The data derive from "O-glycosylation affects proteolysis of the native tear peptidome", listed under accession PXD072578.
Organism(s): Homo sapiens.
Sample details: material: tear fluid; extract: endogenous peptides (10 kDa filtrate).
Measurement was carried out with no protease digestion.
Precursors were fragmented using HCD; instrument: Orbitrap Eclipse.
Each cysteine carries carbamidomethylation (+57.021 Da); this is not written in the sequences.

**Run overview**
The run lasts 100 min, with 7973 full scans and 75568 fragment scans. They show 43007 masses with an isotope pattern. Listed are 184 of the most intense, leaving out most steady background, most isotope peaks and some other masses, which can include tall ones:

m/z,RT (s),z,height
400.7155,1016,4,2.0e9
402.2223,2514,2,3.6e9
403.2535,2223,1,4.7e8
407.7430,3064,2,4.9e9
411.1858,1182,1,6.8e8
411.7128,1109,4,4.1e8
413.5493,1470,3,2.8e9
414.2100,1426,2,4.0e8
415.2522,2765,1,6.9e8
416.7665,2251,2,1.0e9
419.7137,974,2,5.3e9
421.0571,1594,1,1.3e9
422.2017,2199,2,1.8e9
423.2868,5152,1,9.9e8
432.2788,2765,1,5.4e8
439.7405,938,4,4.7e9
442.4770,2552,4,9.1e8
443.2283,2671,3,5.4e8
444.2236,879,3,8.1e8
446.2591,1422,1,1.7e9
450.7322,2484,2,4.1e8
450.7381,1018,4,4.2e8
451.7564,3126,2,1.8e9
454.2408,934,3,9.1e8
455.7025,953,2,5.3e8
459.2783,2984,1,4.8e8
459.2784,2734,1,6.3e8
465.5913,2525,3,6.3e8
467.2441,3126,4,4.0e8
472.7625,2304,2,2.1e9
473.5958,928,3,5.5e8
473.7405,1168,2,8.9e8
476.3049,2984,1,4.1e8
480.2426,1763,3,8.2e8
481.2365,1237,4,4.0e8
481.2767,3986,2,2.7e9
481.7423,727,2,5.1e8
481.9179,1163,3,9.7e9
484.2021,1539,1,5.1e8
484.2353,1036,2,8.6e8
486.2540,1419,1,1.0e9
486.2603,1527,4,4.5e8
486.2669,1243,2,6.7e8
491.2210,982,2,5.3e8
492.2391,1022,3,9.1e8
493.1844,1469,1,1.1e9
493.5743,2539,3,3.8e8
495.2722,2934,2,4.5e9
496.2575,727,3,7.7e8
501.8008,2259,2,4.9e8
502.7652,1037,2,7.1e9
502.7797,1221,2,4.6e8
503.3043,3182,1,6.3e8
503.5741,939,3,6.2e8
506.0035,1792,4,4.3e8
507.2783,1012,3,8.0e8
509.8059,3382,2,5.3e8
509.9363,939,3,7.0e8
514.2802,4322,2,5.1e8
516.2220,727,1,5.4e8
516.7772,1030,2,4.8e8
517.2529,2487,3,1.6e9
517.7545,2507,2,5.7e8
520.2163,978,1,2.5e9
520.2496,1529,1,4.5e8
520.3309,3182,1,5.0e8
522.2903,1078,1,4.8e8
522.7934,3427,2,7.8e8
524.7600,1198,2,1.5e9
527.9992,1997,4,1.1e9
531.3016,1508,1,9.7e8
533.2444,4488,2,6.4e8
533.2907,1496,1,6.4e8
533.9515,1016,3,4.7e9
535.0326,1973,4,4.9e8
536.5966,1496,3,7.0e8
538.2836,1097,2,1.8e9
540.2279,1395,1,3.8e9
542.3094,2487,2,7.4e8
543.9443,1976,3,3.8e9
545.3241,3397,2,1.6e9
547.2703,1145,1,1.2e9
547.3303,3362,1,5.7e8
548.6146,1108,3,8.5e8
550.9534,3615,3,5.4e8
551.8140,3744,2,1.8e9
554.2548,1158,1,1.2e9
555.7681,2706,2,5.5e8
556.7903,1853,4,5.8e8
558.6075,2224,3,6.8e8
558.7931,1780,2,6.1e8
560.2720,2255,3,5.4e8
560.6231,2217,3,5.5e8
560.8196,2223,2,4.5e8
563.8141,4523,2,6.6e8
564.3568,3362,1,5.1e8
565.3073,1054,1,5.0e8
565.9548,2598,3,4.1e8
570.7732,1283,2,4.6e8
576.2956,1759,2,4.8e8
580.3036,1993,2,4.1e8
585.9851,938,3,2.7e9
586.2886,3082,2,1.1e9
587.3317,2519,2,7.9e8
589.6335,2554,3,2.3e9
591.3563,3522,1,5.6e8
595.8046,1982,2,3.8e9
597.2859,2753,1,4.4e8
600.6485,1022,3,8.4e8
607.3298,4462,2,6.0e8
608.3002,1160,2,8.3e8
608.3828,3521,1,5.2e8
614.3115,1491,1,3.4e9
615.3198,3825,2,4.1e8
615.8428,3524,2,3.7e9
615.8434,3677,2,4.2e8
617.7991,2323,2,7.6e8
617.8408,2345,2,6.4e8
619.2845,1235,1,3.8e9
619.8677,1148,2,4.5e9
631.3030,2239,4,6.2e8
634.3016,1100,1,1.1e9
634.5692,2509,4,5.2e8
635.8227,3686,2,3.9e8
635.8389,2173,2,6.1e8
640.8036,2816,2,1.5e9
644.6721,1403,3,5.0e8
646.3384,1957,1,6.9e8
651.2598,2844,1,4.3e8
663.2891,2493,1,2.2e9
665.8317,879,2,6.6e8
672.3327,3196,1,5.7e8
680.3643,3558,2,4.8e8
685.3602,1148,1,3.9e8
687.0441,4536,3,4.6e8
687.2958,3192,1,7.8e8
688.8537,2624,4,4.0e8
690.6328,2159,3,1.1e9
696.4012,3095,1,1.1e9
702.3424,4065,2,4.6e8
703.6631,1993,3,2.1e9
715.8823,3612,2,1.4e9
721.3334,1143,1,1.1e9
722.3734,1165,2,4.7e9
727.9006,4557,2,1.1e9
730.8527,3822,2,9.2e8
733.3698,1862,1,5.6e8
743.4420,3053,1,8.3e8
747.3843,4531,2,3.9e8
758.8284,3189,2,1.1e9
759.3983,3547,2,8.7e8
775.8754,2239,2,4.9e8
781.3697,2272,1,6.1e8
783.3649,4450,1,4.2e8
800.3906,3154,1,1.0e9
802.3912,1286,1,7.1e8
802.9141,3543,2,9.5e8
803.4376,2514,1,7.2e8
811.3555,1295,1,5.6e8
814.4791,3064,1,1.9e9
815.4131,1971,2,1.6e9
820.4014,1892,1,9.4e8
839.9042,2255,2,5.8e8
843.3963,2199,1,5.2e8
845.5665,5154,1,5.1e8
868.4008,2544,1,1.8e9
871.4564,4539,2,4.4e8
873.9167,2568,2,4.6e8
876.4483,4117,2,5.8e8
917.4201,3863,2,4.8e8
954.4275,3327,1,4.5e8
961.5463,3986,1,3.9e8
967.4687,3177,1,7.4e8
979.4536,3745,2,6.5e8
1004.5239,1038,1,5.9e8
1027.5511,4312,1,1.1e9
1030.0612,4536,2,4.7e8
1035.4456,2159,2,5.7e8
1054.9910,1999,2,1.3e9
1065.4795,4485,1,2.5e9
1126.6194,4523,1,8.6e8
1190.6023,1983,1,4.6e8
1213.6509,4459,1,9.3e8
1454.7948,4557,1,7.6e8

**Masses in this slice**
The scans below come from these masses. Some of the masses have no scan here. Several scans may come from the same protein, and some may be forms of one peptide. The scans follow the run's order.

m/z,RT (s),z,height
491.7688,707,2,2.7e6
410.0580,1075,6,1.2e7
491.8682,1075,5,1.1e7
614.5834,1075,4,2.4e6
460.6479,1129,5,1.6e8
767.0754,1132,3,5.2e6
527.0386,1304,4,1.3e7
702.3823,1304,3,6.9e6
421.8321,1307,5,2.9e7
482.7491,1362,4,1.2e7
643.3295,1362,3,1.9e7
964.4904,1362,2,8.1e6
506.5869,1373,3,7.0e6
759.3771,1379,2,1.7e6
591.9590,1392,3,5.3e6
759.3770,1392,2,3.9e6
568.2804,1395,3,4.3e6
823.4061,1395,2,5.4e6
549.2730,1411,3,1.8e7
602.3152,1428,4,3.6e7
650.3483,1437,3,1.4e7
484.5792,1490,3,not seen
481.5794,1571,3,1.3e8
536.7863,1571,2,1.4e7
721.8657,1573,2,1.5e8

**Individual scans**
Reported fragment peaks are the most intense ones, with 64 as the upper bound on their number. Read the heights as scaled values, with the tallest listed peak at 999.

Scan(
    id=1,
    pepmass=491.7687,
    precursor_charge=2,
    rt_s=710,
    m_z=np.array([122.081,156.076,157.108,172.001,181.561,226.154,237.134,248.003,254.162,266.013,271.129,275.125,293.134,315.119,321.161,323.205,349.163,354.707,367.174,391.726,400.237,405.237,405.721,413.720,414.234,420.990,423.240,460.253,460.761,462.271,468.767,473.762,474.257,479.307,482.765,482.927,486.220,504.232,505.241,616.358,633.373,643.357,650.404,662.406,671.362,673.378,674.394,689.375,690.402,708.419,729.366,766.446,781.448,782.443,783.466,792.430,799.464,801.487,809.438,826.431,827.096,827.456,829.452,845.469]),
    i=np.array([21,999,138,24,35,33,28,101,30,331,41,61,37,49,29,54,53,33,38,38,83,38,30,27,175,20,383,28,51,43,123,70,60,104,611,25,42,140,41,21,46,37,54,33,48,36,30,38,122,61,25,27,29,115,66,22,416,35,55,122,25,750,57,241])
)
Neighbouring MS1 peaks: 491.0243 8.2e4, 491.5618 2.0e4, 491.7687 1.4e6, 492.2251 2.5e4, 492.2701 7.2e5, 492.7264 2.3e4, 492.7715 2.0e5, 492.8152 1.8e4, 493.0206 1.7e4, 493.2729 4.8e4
Top candidate: RPPKPGGHH
Posterior probability: 99%
Other candidates: n/a
Annotated peaks: 156.08 y1; 226.15 internal-PK; 237.13 b2-NH3; 254.16 b2; 275.13 y2-H2O; 293.13 y2; 323.21 internal-PPK; 349.16 internal-PGGH; 405.24 b8-H2O++; 405.72 b8-NH3++; 413.72 y8++; 414.23 b8++; 479.31 b4; 482.77 p-H2O++; 504.23 y5; 616.36 b6-NH3; 633.37 b6; 662.41 a7; 673.38 b7-NH3; 690.40 b7; 729.37 y7; 799.46 a8; 809.44 b8-H2O; 826.43 y8; 827.46 b8

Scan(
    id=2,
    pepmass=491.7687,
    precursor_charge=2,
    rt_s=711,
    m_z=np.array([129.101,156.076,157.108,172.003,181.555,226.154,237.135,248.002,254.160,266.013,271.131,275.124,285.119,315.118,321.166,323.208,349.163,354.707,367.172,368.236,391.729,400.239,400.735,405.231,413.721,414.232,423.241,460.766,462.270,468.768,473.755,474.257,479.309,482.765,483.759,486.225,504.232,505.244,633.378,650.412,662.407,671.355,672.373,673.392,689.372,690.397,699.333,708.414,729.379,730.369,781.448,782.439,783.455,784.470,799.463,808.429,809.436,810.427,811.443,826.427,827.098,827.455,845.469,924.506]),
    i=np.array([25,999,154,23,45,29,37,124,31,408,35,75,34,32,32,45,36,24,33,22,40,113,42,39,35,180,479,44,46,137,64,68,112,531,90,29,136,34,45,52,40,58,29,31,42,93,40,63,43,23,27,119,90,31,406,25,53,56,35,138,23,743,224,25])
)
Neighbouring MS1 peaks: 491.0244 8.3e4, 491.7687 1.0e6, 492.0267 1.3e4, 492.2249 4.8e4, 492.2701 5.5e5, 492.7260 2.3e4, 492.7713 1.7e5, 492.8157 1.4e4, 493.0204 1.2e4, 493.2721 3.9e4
The same precursor as scan 1 and at about the same time. Shared peaks include that scan's b7, b8, b8++, y1, y5, y7, y8 and y8++.
Top candidate: RPPKPGGHH
Posterior probability: 99%
Other candidates: n/a
Annotated peaks: 156.08 y1; 226.15 internal-PK; 237.14 b2-NH3; 254.16 b2; 275.12 y2-H2O; 323.21 internal-PPK; 349.16 internal-PGGH; 405.23 b8-H2O++; 413.72 y8++; 414.23 b8++; 479.31 b4; 482.77 p-H2O++; 504.23 y5; 633.38 b6; 662.41 a7; 690.40 b7; 729.38 y7; 799.46 a8; 809.44 b8-H2O; 810.43 b8-NH3; 826.43 y8; 827.46 b8

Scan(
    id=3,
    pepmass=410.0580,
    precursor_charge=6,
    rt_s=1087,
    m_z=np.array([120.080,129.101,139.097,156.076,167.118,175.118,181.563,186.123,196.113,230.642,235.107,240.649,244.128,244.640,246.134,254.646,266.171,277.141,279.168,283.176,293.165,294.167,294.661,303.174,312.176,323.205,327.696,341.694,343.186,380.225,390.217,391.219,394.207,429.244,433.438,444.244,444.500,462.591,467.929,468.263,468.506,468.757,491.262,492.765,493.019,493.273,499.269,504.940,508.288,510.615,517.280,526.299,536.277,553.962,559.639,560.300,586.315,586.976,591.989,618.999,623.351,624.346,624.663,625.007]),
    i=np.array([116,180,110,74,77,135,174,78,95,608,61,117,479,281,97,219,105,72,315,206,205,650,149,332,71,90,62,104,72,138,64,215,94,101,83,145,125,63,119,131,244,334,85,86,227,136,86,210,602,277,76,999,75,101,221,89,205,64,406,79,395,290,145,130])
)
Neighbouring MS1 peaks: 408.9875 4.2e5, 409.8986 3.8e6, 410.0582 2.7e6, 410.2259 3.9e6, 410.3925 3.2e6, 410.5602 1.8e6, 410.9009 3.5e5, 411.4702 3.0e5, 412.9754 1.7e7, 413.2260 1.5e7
Top candidate: RHPPPPPFQNQQRPPRRGHR
Posterior probability: 99%
Other candidates: n/a
Annotated peaks: 120.08 Imm-F; 175.12 y1; 196.11 b3++; 244.64 b4++; 266.17 a2; 277.14 b2-NH3; 293.17 b5++; 294.17 b2; 312.18 y2; 341.69 b6++; 390.22 b7++; 391.22 b3; 467.93 y11+++; 468.26 y11+++ M+1; 510.62 y12+++; 559.64 y13+++; 591.99 y14+++; 624.35 y15+++

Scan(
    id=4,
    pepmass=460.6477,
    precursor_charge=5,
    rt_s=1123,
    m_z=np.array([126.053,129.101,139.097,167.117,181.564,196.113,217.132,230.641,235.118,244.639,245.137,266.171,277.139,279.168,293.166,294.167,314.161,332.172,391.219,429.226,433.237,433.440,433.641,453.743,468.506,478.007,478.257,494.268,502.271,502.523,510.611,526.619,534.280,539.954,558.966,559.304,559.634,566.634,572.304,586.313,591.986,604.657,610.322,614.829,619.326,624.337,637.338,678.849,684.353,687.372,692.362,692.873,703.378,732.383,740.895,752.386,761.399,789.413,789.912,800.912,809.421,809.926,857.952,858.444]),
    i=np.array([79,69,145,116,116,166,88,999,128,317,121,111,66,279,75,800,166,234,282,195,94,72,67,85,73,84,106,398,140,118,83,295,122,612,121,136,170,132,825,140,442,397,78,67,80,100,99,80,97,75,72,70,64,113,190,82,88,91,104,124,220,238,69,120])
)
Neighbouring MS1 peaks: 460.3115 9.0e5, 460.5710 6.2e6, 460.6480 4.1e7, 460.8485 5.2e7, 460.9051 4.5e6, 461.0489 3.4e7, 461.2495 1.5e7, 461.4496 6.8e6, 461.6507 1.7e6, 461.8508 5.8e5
Compared with scan 3, the neutral mass is about 156.10 Da lighter. The peaks in common include scan 3's b2, b3, b3++, b4++ and b5++. Shifted by that mass, divided by the ion's charge: that scan's y14+++ to 539.95 (y13+++ here), y15+++ to 572.30 (y14+++ here).
Top candidate: RHPPPPPFQNQQRPPRRGH
Posterior probability: 90%
Other candidates: n/a
Annotated peaks: 196.11 b3++; 244.64 b4++; 266.17 a2; 277.14 b2-NH3; 293.17 b5++; 294.17 b2; 332.17 internal-HPP; 391.22 b3; 429.23 internal-HPPP; 539.95 y13+++; 572.30 y14+++; 604.66 y15+++; 614.83 y10-NH3++; 678.85 y11-NH3++; 687.37 y11++; 752.39 y12-NH3++; 800.91 y13-NH3++; 809.42 y13++; 809.93 y13++ M+1; 857.95 y14++

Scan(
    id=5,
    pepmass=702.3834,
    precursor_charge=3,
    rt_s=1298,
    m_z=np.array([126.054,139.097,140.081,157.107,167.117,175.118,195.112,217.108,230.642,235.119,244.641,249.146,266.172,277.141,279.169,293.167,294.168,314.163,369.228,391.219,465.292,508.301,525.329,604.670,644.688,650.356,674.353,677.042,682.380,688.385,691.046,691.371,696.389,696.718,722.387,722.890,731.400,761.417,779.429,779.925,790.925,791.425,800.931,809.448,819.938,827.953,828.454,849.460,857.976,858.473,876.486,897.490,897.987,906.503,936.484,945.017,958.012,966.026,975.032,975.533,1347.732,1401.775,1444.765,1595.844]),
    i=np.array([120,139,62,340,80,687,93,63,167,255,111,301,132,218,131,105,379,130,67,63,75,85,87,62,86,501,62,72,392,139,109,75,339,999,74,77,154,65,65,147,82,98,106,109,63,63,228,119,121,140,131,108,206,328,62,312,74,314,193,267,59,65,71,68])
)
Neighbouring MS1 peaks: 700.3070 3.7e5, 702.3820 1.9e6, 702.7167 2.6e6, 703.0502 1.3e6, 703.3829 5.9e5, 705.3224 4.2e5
Relative to scan 4, the neutral mass is about 194.07 Da lighter. Shared peaks include that scan's b2, b3, b4++ and b5++.
Top candidate: RHPPPPPFQNQQRPPRR
Posterior probability: 99%
Other candidates: n/a
Annotated peaks: 167.12 internal-PP-CO; 175.12 y1; 195.11 internal-PP; 235.12 internal-HP; 244.64 b4++; 266.17 a2; 277.14 b2-NH3; 293.17 b5++; 294.17 b2; 391.22 b3; 508.30 y4-NH3; 525.33 y4; 604.67 y15+++; 650.36 y16+++; 682.38 b6; 696.39 p-H2O+++; 696.72 p-NH3+++; 761.42 b7-H2O; 779.43 b7; 790.93 b13++; 791.43 b13++ M+1; 800.93 y13-NH3++; 809.45 y13++; 849.46 y14-NH3++; 857.98 y14++; 858.47 y14++ M+1; 897.99 y15-NH3++; 906.50 y15++; 966.03 b16++; 975.03 y16++; 975.53 y16++ M+1

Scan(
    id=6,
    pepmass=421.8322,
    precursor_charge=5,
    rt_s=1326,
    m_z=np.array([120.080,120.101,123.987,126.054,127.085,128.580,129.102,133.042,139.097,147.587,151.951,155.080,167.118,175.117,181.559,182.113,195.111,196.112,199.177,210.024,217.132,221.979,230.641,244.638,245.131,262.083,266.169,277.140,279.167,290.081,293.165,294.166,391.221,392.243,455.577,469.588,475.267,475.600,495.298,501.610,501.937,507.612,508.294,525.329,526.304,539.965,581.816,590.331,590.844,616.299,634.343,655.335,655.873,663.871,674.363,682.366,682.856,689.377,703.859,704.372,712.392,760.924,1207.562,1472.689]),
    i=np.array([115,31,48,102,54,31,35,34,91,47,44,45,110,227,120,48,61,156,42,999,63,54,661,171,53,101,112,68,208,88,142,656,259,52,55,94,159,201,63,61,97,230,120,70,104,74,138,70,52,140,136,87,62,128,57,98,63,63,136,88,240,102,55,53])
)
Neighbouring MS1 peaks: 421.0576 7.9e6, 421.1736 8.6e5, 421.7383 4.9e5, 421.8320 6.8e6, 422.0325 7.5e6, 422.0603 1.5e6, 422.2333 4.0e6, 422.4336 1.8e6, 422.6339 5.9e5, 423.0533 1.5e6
The same neutral mass as scan 5, at another charge and at about the same time. Shared peaks include scan 5's b2, b3, b4++, b5++, b6, y1 and y4.
Top candidate: RHPPPPPFQNQQRPPRR
Posterior probability: 99%
Other candidates: n/a
Annotated peaks: 120.08 Imm-F; 147.59 b2++; 175.12 y1; 196.11 b3++; 244.64 b4++; 245.13 internal-PF; 266.17 a2; 277.14 b2-NH3; 293.17 b5++; 294.17 b2; 391.22 b3; 475.27 y11+++; 475.60 y11+++ M+1; 507.61 y12+++; 508.29 y4-NH3; 525.33 y4; 526.30 y8++; 539.97 y13+++; 581.82 y9-NH3++; 590.33 y9++; 655.34 y10-NH3++; 663.87 y10++; 682.37 b6; 703.86 b12-H2O++; 712.39 y11++; 760.92 y12++

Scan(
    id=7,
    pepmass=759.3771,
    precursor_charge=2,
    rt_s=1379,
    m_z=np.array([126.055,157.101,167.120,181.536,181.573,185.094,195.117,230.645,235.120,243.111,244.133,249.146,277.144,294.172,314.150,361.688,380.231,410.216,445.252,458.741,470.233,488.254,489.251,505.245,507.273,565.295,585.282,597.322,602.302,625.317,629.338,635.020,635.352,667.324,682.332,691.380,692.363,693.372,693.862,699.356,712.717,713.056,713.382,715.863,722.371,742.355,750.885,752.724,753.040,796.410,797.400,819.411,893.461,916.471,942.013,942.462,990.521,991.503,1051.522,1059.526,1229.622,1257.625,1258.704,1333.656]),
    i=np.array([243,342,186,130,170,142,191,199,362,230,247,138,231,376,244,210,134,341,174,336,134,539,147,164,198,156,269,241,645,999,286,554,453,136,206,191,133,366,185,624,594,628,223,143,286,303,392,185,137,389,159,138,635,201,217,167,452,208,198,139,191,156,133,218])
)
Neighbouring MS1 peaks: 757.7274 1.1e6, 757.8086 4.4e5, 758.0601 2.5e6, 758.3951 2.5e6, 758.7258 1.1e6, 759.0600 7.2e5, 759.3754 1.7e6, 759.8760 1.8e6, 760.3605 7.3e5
Top candidate: GHHRHPPPPPFQN
Posterior probability: 99%
Other candidates: n/a
Annotated peaks: 243.11 y2-H2O; 361.69 b6++; 410.22 b7++; 458.74 b8++; 488.25 b4; 505.25 y4; 507.27 b9++; 585.28 y5-NH3; 597.32 a5; 602.30 y5; 625.32 b5; 629.34 b11++; 682.33 y6-NH3; 693.37 b12++; 699.36 y6; 722.37 b6; 750.89 p-NH3++; 796.41 y7; 819.41 b7; 893.46 y8; 916.47 b8

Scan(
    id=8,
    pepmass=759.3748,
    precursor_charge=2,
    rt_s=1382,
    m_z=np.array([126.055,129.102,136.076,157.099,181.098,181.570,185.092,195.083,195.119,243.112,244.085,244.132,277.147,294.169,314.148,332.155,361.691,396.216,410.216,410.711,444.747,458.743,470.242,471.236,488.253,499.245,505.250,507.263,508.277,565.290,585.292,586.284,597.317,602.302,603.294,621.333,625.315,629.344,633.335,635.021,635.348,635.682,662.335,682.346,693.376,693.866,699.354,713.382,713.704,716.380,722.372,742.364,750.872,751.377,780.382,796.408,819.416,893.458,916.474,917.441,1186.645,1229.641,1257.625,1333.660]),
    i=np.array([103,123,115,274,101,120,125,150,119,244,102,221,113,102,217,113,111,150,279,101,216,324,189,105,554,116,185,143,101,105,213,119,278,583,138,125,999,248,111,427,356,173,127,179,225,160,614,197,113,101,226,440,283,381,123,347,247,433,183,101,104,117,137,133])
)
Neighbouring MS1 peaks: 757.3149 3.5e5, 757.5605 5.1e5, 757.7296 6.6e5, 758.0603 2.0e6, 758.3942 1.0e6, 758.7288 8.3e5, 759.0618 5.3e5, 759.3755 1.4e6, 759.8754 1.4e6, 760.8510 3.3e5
The same precursor as scan 7 and at about the same time. Shared peaks include that scan's b8, b8++, b9++, y4, y5, y6, y7 and y8.
Top candidate: GHHRHPPPPPFQN
Posterior probability: 99%
Other candidates: n/a
Annotated peaks: 243.11 y2-H2O; 294.17 internal-HR; 332.16 b3; 361.69 b6++; 410.22 b7++; 458.74 b8++; 470.24 b4-H2O; 488.25 b4; 505.25 y4; 507.26 b9++; 585.29 y10-NH3++; 597.32 a5; 602.30 y5; 625.32 b5; 662.34 y11++; 699.35 y6; 722.37 b6; 750.87 p-NH3++; 751.38 p-NH3++ M+1; 796.41 y7; 819.42 b7; 893.46 y8; 916.47 b8; 1186.65 y10; 1257.63 b11

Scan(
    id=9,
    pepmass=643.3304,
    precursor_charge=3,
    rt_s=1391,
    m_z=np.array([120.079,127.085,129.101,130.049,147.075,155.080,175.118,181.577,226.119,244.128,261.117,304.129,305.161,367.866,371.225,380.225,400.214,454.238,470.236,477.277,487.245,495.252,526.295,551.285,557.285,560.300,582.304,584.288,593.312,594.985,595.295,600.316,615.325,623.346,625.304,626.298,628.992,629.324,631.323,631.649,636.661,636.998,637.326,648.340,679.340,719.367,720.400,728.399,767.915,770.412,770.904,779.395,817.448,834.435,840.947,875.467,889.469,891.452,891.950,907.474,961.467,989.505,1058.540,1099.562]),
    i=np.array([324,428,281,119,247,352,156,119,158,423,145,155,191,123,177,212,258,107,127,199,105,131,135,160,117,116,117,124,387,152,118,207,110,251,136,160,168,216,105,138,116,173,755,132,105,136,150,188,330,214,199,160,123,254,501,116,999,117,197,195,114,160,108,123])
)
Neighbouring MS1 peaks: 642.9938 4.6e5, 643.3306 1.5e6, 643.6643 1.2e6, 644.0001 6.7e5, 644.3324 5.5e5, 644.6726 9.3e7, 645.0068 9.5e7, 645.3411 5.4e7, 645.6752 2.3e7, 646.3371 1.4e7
Top candidate: KPGGHHRHPPPPPFQNQ
Posterior probability: 90%
Other candidates: n/a
Annotated peaks: 120.08 Imm-F; 130.05 y1-NH3; 147.08 y1; 261.12 y2; 454.24 b8++; 470.24 internal-PPFQ; 551.29 b10++; 637.33 p-H2O+++; 648.34 b12++; 770.41 b7; 834.44 b15++; 889.47 b8-H2O; 891.45 b16++; 891.95 b16++ M+1; 907.47 b8

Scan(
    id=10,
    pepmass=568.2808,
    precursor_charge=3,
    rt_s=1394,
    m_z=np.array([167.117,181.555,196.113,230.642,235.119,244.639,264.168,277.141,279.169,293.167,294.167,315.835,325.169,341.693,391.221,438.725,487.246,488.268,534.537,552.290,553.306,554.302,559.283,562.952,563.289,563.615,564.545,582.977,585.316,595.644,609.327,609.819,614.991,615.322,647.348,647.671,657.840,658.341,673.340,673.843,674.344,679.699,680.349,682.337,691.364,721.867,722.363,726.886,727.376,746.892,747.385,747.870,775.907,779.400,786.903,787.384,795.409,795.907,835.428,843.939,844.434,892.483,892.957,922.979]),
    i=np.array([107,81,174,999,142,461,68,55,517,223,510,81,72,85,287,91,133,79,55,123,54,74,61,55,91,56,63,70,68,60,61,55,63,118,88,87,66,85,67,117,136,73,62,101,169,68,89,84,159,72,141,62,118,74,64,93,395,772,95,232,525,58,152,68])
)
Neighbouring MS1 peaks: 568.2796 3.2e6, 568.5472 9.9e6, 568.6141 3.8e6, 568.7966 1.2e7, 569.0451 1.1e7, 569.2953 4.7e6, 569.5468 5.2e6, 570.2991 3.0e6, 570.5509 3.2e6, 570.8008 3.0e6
Top candidate: GGHHRHPPPPPFQNQ
Posterior probability: 90%
Other candidates: n/a
Annotated peaks: 438.73 b8++; 487.25 b9++; 657.84 b12++; 658.34 b12++ M+1; 682.34 b6; 721.87 b13++; 722.36 b13++ M+1; 779.40 b7

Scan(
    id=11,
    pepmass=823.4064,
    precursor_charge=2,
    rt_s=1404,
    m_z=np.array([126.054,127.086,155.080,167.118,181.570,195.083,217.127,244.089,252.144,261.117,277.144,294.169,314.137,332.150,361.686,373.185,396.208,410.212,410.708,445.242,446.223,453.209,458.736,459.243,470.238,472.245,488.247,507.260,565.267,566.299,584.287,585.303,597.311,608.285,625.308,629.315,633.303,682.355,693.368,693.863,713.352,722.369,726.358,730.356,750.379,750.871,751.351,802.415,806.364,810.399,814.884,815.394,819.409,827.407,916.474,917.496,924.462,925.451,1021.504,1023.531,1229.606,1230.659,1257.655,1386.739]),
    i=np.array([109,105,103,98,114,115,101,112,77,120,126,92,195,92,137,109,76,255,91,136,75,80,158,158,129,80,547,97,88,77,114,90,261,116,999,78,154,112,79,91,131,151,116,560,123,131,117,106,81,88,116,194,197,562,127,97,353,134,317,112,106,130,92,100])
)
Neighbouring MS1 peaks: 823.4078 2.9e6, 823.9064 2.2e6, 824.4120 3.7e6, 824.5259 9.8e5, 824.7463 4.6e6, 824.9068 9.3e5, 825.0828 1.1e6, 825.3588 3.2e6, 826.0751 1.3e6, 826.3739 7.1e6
Against scan 10, the neutral mass is about 57.02 Da lighter. Moved by the same mass, divided by the ion's charge: that scan's b6 to 625.31 (b5 here), b7 to 722.37 (b6 here), b8++ to 410.21 (b7++ here), b9++ to 458.74 (b8++ here), b12++ to 629.32 (b11++ here).
Top candidate: GHHRHPPPPPFQNQ
Posterior probability: 99%
Other candidates: n/a
Annotated peaks: 244.09 y2-NH3; 261.12 y2; 294.17 internal-HR; 314.14 b3-H2O; 332.15 b3; 373.19 internal-PFQ; 410.21 b7++; 458.74 b8++; 470.24 b4-H2O; 488.25 b4; 507.26 b9++; 584.29 internal-PPFQN; 597.31 a5; 608.29 b5-NH3; 625.31 b5; 629.32 b11++; 633.30 y5; 722.37 b6; 726.36 y12++; 730.36 y6; 750.38 b13++; 814.88 p-NH3++; 819.41 b7; 827.41 y7; 916.47 b8; 924.46 y8; 1021.50 y9; 1257.66 b11

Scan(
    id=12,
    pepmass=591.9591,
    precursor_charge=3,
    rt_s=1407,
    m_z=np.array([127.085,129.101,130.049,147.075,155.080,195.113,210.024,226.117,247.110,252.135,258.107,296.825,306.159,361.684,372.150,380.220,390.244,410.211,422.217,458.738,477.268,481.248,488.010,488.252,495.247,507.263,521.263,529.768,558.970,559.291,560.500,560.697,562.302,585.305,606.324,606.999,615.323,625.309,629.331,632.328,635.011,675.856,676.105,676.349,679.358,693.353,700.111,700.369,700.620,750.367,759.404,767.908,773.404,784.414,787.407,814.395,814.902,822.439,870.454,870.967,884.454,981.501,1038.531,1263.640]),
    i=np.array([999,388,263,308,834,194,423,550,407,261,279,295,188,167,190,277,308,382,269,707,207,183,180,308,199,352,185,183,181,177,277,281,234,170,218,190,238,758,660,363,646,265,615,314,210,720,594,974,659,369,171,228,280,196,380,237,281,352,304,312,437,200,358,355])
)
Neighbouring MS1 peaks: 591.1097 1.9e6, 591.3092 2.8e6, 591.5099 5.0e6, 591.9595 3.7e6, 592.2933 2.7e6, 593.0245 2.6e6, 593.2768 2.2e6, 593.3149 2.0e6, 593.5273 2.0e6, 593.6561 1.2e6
Relative to scan 11, this peptide measures about 128.06 Da heavier. Recurring here: that scan's b4, b5, b7++, b8++, b9++ and b13++. Shifted by that mass, divided by the ion's charge: that scan's b11++ to 693.35 (b12++ here).
Top candidate: GHHRHPPPPPFQNQQ
Posterior probability: 99%
Other candidates: n/a
Annotated peaks: 130.05 y1-NH3; 147.08 y1; 258.11 y2-NH3; 361.68 b6++; 372.15 y3-NH3; 410.21 b7++; 458.74 b8++; 488.25 b4; 507.26 b9++; 625.31 b5; 629.33 b11++; 693.35 b12++; 750.37 b13++; 814.40 b14++; 814.90 b14++ M+1

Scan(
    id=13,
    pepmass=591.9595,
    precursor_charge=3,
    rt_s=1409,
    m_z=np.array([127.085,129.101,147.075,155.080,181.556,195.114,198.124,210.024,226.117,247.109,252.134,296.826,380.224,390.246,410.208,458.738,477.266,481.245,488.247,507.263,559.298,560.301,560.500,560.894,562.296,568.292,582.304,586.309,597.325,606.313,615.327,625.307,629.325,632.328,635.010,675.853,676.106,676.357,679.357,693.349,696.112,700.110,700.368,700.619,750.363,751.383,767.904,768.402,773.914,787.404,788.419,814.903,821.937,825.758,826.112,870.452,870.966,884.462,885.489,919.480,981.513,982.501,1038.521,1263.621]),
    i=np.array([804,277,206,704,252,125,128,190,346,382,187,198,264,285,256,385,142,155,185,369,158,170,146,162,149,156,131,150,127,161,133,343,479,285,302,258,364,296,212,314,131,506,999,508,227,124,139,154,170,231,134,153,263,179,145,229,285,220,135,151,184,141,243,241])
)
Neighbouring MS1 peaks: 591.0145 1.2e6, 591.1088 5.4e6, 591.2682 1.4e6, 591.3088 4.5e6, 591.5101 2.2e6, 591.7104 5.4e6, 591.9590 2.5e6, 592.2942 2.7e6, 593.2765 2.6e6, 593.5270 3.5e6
The same precursor as scan 12 and at about the same time. Shared peaks include that scan's b5, b7++, b8++, b9++, b11++, b12++, b13++ and y1.
Top candidate: GHHRHPPPPPFQNQQ
Posterior probability: 99%
Other candidates: n/a
Annotated peaks: 147.08 y1; 410.21 b7++; 458.74 b8++; 488.25 b4; 507.26 b9++; 625.31 b5; 629.33 b11++; 693.35 b12++; 750.36 b13++

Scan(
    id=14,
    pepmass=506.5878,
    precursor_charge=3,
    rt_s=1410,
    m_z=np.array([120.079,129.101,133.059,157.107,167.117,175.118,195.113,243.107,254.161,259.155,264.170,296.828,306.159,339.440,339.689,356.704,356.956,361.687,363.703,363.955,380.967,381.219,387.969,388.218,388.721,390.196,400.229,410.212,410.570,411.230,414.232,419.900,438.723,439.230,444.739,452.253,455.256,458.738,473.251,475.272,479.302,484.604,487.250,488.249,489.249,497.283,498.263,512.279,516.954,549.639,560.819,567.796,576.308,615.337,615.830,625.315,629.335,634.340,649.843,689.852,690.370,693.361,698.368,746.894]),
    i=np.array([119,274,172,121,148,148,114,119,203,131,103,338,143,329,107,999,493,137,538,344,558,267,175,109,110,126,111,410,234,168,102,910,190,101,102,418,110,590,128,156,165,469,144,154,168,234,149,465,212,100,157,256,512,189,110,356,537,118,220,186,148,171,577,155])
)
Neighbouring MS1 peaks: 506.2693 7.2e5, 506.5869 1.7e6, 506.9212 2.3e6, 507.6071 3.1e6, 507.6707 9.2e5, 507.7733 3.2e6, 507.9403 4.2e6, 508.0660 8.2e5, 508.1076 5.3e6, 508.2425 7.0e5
Same neutral mass as scan 7, in a different charge state. Recurring here: scan 7's b4, b5, b6++, b7++, b8++, b11++ and b12++.
Top candidate: GHHRHPPPPPFQN
Posterior probability: 99%
Other candidates: n/a
Annotated peaks: 120.08 Imm-F; 133.06 y1; 361.69 b6++; 410.21 b7++; 458.74 b8++; 488.25 b4; 498.26 b9-H2O++; 625.32 b5; 629.34 b11++; 693.36 b12++

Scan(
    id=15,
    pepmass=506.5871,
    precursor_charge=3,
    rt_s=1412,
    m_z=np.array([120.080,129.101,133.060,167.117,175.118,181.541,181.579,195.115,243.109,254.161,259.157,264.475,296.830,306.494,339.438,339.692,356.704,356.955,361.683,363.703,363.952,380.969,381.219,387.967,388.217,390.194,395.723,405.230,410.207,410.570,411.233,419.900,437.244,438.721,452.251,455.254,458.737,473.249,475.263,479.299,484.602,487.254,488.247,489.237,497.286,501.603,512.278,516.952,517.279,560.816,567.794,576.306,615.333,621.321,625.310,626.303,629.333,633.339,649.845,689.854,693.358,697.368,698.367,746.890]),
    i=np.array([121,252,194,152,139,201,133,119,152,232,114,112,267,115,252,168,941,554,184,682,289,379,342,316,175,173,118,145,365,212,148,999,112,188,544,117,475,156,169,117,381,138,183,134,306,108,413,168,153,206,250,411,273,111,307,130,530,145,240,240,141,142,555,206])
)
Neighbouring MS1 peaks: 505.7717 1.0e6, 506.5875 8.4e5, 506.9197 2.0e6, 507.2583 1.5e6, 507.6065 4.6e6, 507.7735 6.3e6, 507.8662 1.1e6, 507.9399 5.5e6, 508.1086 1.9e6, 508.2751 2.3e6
Same neutral mass as scan 7, in a different charge state. Shared peaks include that scan's b4, b5, b6++, b7++, b8++, b11++ and b12++.
Top candidate: GHHRHPPPPPFQN
Posterior probability: 99%
Other candidates: n/a
Annotated peaks: 120.08 Imm-F; 133.06 y1; 243.11 y2-H2O; 361.68 b6++; 410.21 b7++; 458.74 b8++; 488.25 b4; 625.31 b5; 629.33 b11++; 693.36 b12++

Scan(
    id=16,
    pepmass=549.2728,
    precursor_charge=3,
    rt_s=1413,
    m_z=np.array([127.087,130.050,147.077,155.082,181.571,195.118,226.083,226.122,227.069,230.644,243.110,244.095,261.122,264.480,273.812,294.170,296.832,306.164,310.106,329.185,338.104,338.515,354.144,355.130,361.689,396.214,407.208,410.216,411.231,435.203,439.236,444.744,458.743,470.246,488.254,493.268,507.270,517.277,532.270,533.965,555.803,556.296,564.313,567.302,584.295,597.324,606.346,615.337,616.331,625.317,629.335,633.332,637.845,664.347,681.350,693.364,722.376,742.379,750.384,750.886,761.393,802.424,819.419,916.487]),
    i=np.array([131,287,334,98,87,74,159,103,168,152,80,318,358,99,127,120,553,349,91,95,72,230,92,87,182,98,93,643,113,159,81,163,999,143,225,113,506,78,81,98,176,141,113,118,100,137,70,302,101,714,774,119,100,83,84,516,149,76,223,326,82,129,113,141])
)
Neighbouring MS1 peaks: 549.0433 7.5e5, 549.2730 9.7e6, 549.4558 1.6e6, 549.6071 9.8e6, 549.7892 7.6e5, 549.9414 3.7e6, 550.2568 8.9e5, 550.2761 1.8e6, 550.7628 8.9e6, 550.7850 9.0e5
Same neutral mass as scan 11, at another charge and at about the same time. Recurring here: scan 11's b6, b7, b7++, b8, b8++, b9++, b13++ and y2.
Top candidate: GHHRHPPPPPFQNQ
Posterior probability: 99%
Other candidates: n/a
Annotated peaks: 130.05 y1-NH3; 147.08 y1; 244.10 y2-NH3; 261.12 y2; 294.17 internal-HR; 361.69 b6++; 410.22 b7++; 458.74 b8++; 470.25 b4-H2O; 488.25 b4; 507.27 b9++; 555.80 b10++; 567.30 internal-PPPFQ; 584.30 internal-PPFQN; 597.32 a5; 625.32 b5; 629.34 b11++; 681.35 internal-PPPFQN; 693.36 b12++; 722.38 b6; 750.38 b13++; 750.89 b13++ M+1; 819.42 b7; 916.49 b8

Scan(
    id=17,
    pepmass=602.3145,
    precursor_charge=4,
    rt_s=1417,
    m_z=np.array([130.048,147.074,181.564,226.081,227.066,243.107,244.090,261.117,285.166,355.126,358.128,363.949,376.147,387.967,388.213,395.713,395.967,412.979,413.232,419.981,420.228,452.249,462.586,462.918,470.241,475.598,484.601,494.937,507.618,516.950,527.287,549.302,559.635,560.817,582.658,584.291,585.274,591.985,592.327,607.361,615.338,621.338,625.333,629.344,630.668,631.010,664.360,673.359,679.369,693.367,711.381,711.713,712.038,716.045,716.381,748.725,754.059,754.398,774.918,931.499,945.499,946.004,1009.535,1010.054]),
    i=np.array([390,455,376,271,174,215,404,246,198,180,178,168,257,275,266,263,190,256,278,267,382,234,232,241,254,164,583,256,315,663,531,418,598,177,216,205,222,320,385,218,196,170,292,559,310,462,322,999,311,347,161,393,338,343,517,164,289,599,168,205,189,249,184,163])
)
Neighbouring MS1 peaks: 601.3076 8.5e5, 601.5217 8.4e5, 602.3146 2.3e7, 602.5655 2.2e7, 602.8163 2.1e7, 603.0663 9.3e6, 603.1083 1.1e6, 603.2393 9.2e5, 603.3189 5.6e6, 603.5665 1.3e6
Compared with scan 13, the neutral mass is about 632.37 Da heavier. Shared peaks include that scan's y1. Shifted by that mass, divided by the ion's charge: that scan's b8++ to 774.92 (b14++ here), b11++ to 945.50 (b17++ here), b12++ to 1009.54 (b18++ here).
Top candidate: RPPKPGGHHRHPPPPPFQNQQ
Posterior probability: 98%
Other candidates: n/a
Annotated peaks: 130.05 y1-NH3; 147.07 y1; 452.25 b12+++; 470.24 internal-PPFQ; 484.60 b13+++; 516.95 b14+++; 549.30 b15+++; 560.82 b10++; 629.34 b11++; 630.67 b17+++; 673.36 b18+++; 711.38 b19+++; 711.71 b19+++ M+1; 754.06 b20+++; 754.40 b20+++ M+1; 774.92 b14++; 945.50 b17++; 946.00 b17++ M+1; 1009.54 b18++

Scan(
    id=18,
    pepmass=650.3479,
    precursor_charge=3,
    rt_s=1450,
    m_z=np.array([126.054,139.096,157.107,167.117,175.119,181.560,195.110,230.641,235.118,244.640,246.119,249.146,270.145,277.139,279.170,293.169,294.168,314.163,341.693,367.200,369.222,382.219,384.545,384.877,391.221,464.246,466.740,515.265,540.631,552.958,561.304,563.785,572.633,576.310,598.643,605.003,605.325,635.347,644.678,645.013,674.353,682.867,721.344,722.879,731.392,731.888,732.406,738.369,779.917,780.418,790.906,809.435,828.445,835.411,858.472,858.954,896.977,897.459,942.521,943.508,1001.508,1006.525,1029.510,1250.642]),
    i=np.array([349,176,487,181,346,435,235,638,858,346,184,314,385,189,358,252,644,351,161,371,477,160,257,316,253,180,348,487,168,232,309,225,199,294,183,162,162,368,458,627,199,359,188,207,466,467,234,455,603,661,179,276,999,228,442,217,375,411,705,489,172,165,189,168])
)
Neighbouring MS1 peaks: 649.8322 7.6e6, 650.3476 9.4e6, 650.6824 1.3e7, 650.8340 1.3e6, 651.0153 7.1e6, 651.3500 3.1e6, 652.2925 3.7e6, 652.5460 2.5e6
Relative to scan 6, this peptide measures about 156.10 Da lighter. Recurring here: scan 6's b2, b3, b4++, b5++ and y1. Moved by the same mass, divided by the ion's charge: that scan's y4 to 369.22 (y3 here), y12++ to 682.87 (y11++ here).
Top candidate: RHPPPPPFQNQQRPPR
Posterior probability: 99%
Other candidates: n/a
Annotated peaks: 157.11 y1-H2O; 175.12 y1; 244.64 b4++; 277.14 b2-NH3; 293.17 b5++; 294.17 b2; 341.69 b6++; 369.22 y3; 382.22 internal-QRP; 391.22 b3; 644.68 p-NH3+++; 645.01 p-NH3+++ M+1; 674.35 y11-NH3++; 682.87 y11++; 722.88 y12-NH3++; 731.39 y12++; 731.89 y12++ M+1; 779.92 y13++; 780.42 y13++ M+1; 790.91 b13++; 828.45 y14++; 896.98 y15++; 1006.53 y8-NH3; 1250.64 y10-NH3

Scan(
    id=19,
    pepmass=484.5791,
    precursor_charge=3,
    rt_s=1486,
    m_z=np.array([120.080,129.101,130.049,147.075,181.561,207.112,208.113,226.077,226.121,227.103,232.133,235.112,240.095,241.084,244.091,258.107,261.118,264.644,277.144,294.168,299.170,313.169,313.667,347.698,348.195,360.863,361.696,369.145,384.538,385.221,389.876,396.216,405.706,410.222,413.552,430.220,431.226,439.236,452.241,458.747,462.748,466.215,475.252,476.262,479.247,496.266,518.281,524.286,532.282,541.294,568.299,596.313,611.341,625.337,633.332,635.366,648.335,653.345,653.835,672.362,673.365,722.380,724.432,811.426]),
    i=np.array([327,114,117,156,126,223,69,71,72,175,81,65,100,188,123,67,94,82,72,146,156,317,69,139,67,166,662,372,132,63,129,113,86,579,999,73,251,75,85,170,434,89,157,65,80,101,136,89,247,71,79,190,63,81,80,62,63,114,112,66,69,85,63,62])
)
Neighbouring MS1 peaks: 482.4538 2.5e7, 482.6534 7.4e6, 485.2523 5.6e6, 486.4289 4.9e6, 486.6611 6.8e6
Compared with scan 16, this peptide measures about 194.08 Da lighter. Recurring here: that scan's y1 and y2. Moved by the same mass, divided by the ion's charge: that scan's b4 to 294.17 (b2 here), b5 to 431.23 (b3 here), b6++ to 264.64 (b4++ here), b7 to 625.34 (b5 here), b7++ to 313.17 (b5++ here).
Top candidate: HRHPPPPPFQNQ
Posterior probability: 99%
Other candidates: n/a
Annotated peaks: 120.08 Imm-F; 130.05 y1-NH3; 147.08 y1; 207.11 b3-H2O++; 244.09 y2-NH3; 261.12 y2; 264.64 b4++; 277.14 b2-NH3; 294.17 b2; 313.17 b5++; 361.70 b6++; 410.22 b7++; 431.23 b3; 439.24 internal-PPPF; 458.75 b8++; 532.28 b9++; 596.31 b10++; 625.34 b5; 722.38 b6

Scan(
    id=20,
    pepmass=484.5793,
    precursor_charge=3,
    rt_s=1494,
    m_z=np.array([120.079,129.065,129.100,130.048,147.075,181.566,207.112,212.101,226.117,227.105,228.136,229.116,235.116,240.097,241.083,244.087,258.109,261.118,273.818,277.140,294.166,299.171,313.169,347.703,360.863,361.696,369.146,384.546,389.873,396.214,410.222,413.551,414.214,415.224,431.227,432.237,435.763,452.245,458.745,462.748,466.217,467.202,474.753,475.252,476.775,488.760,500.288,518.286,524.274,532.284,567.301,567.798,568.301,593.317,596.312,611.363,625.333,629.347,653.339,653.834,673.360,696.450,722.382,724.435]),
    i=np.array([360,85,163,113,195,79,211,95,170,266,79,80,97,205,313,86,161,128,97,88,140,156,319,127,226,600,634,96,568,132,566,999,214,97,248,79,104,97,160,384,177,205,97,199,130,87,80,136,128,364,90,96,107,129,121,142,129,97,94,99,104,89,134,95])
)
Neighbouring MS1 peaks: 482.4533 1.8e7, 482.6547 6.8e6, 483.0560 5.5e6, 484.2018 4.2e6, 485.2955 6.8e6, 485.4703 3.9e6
The same precursor as scan 19 and at about the same time. Shared peaks include scan 19's b6, b6++, b7++, b8++, b9++, b10++, y1 and y2.
Top candidate: HRHPPPPPFQNQ
Posterior probability: 99%
Other candidates: n/a
Annotated peaks: 120.08 Imm-F; 129.07 y1-H2O; 130.05 y1-NH3; 147.08 y1; 207.11 b3-H2O++; 261.12 y2; 277.14 b2-NH3; 294.17 b2; 313.17 b5++; 361.70 b6++; 410.22 b7++; 431.23 b3; 458.75 b8++; 532.28 b9++; 596.31 b10++; 625.33 b5; 653.34 b11++; 722.38 b6

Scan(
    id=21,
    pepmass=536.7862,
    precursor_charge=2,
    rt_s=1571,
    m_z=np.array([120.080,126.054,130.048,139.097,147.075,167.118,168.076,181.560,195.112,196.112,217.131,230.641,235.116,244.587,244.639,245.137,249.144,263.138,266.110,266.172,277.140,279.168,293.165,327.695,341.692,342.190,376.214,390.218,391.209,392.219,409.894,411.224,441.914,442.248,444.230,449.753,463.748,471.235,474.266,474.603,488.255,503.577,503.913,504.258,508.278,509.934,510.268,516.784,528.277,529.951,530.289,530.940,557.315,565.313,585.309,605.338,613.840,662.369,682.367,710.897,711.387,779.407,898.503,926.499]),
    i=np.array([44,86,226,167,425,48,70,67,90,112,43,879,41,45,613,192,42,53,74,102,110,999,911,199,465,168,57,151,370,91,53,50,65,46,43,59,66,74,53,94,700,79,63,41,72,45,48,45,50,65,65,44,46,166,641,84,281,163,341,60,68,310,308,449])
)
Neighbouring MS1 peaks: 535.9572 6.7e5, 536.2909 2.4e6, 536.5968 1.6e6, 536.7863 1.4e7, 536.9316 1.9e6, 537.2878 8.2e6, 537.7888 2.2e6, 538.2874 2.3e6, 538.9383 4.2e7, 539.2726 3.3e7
Relative to scan 18, this peptide measures about 876.46 Da lighter. Recurring here: scan 18's b4++, b5++ and b6++.
Top candidate: RHPPPPPFQ
Posterior probability: 90%
Other candidates: n/a
Annotated peaks: 120.08 Imm-F; 130.05 y1-NH3; 147.08 y1; 167.12 internal-PP-CO; 195.11 internal-PP; 235.12 internal-HP; 244.64 b4++; 266.17 a2; 277.14 b2-NH3; 293.17 b5++; 341.69 b6++; 390.22 b7++; 463.75 b8++; 488.26 y4; 528.28 p-NH3++; 585.31 y5; 682.37 b6; 779.41 y7; 898.50 a8; 926.50 b8

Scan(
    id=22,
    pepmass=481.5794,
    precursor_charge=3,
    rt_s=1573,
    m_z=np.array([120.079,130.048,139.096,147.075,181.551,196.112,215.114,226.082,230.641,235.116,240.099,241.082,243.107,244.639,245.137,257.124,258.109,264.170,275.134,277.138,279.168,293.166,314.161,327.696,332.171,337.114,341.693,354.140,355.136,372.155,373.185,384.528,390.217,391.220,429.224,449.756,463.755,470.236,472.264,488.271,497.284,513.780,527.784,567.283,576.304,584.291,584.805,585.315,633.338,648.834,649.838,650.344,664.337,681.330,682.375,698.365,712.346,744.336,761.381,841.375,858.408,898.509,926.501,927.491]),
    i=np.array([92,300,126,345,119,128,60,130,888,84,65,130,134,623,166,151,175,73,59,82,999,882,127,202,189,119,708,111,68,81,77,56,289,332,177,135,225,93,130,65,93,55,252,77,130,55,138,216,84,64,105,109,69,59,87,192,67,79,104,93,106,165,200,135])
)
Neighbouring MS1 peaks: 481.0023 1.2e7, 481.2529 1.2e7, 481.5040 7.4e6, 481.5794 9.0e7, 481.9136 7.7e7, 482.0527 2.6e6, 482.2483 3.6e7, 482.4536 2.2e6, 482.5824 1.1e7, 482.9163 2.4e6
Against scan 12, the neutral mass is about 331.14 Da lighter. Shared peaks include scan 12's y1. Shifted by that mass, divided by the ion's charge: scan 12's b6++ to 196.11 (b3++ here), b7++ to 244.64 (b4++ here), b8++ to 293.17 (b5++ here), b9++ to 341.69 (b6++ here), b11++ to 463.76 (b8++ here).
Top candidate: RHPPPPPFQNQQ
Posterior probability: 99%
Other candidates: n/a
Annotated peaks: 120.08 Imm-F; 130.05 y1-NH3; 147.08 y1; 196.11 b3++; 215.11 internal-QN-CO; 235.12 internal-HP; 243.11 internal-QN; 244.64 b4++; 257.12 y2-H2O; 258.11 y2-NH3; 275.13 y2; 277.14 b2-NH3; 293.17 b5++; 332.17 internal-HPP; 341.69 b6++; 372.16 y3-NH3; 373.19 internal-PFQ; 390.22 b7++; 391.22 b3; 429.22 internal-HPPP; 463.76 b8++; 470.24 internal-PPFQ; 488.27 b4; 527.78 b9++; 584.81 b10++; 585.32 b5; 633.34 internal-PPPPPF; 648.83 b11++; 681.33 internal-PPPFQN; 682.38 b6; 744.34 y6-NH3; 841.38 y7-NH3; 858.41 y7; 926.50 b8

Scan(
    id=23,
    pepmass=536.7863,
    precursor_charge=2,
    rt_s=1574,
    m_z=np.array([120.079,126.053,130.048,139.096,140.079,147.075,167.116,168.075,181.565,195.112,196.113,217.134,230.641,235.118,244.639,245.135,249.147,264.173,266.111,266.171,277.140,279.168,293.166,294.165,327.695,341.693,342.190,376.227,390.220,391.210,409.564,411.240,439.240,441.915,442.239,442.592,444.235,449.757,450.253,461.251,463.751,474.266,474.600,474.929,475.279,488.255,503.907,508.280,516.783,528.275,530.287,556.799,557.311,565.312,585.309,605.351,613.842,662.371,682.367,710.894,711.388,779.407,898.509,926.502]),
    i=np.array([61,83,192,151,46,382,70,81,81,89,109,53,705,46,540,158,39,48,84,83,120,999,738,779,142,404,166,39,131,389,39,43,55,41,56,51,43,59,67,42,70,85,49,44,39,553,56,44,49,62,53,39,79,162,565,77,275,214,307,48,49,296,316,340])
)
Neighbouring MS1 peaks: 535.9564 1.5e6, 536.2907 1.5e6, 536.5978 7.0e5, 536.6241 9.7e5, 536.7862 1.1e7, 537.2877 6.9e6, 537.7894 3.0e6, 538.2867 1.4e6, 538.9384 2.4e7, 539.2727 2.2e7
Same precursor as scan 21 and at about the same time. Shared peaks include scan 21's b6++, b7++, b8, b8++, y1, y4, y5 and y7.
Top candidate: RHPPPPPFQ
Posterior probability: 90%
Other candidates: n/a
Annotated peaks: 120.08 Imm-F; 130.05 y1-NH3; 147.08 y1; 195.11 internal-PP; 235.12 internal-HP; 244.64 b4++; 266.17 a2; 277.14 b2-NH3; 293.17 b5++; 294.17 b2; 341.69 b6++; 390.22 b7++; 463.75 b8++; 488.26 y4; 528.28 p-NH3++; 585.31 y5; 682.37 b6; 779.41 y7; 898.51 a8; 926.50 b8

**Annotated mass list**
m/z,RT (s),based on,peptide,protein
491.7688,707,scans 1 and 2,RPPKPGGHH,PRR4
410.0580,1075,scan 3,RHPPPPPFQNQQRPPRRGHR,PRR4
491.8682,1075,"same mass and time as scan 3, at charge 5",RHPPPPPFQNQQRPPRRGHR,PRR4
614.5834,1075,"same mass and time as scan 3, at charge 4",RHPPPPPFQNQQRPPRRGHR,PRR4
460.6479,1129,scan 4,RHPPPPPFQNQQRPPRRGH,PRR4
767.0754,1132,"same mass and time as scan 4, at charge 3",RHPPPPPFQNQQRPPRRGH,PRR4
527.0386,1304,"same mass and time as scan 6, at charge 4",RHPPPPPFQNQQRPPRR,PRR4
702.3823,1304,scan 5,RHPPPPPFQNQQRPPRR,PRR4
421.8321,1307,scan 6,RHPPPPPFQNQQRPPRR,PRR4
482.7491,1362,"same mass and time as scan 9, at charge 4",KPGGHHRHPPPPPFQNQ,PRR4
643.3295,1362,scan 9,KPGGHHRHPPPPPFQNQ,PRR4
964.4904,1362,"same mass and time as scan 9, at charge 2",KPGGHHRHPPPPPFQNQ,PRR4
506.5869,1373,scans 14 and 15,GHHRHPPPPPFQN,PRR4
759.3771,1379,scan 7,GHHRHPPPPPFQN,PRR4
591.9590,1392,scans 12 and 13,GHHRHPPPPPFQNQQ,PRR4
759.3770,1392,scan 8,GHHRHPPPPPFQN,PRR4
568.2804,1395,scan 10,GGHHRHPPPPPFQNQ,PRR4
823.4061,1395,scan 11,GHHRHPPPPPFQNQ,PRR4
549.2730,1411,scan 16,GHHRHPPPPPFQNQ,PRR4
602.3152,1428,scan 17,RPPKPGGHHRHPPPPPFQNQQ,PRR4
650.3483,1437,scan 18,RHPPPPPFQNQQRPPR,PRR4
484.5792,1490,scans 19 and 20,HRHPPPPPFQNQ,PRR4
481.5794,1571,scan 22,RHPPPPPFQNQQ,PRR4
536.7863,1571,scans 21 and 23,RHPPPPPFQ,PRR4
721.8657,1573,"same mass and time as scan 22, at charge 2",RHPPPPPFQNQQ,PRR4

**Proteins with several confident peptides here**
- Scans 1, 2, 3, 4, 5, 6, 7, 8, 9, 10, 11, 12, 13, 14, 15, 16, 17, 18, 19, 20, 21, 22 and 23: 14 peptides of Proline-rich protein 4 (PRR4, Q16378). These scans cover residues 72-100 of its 134 residues.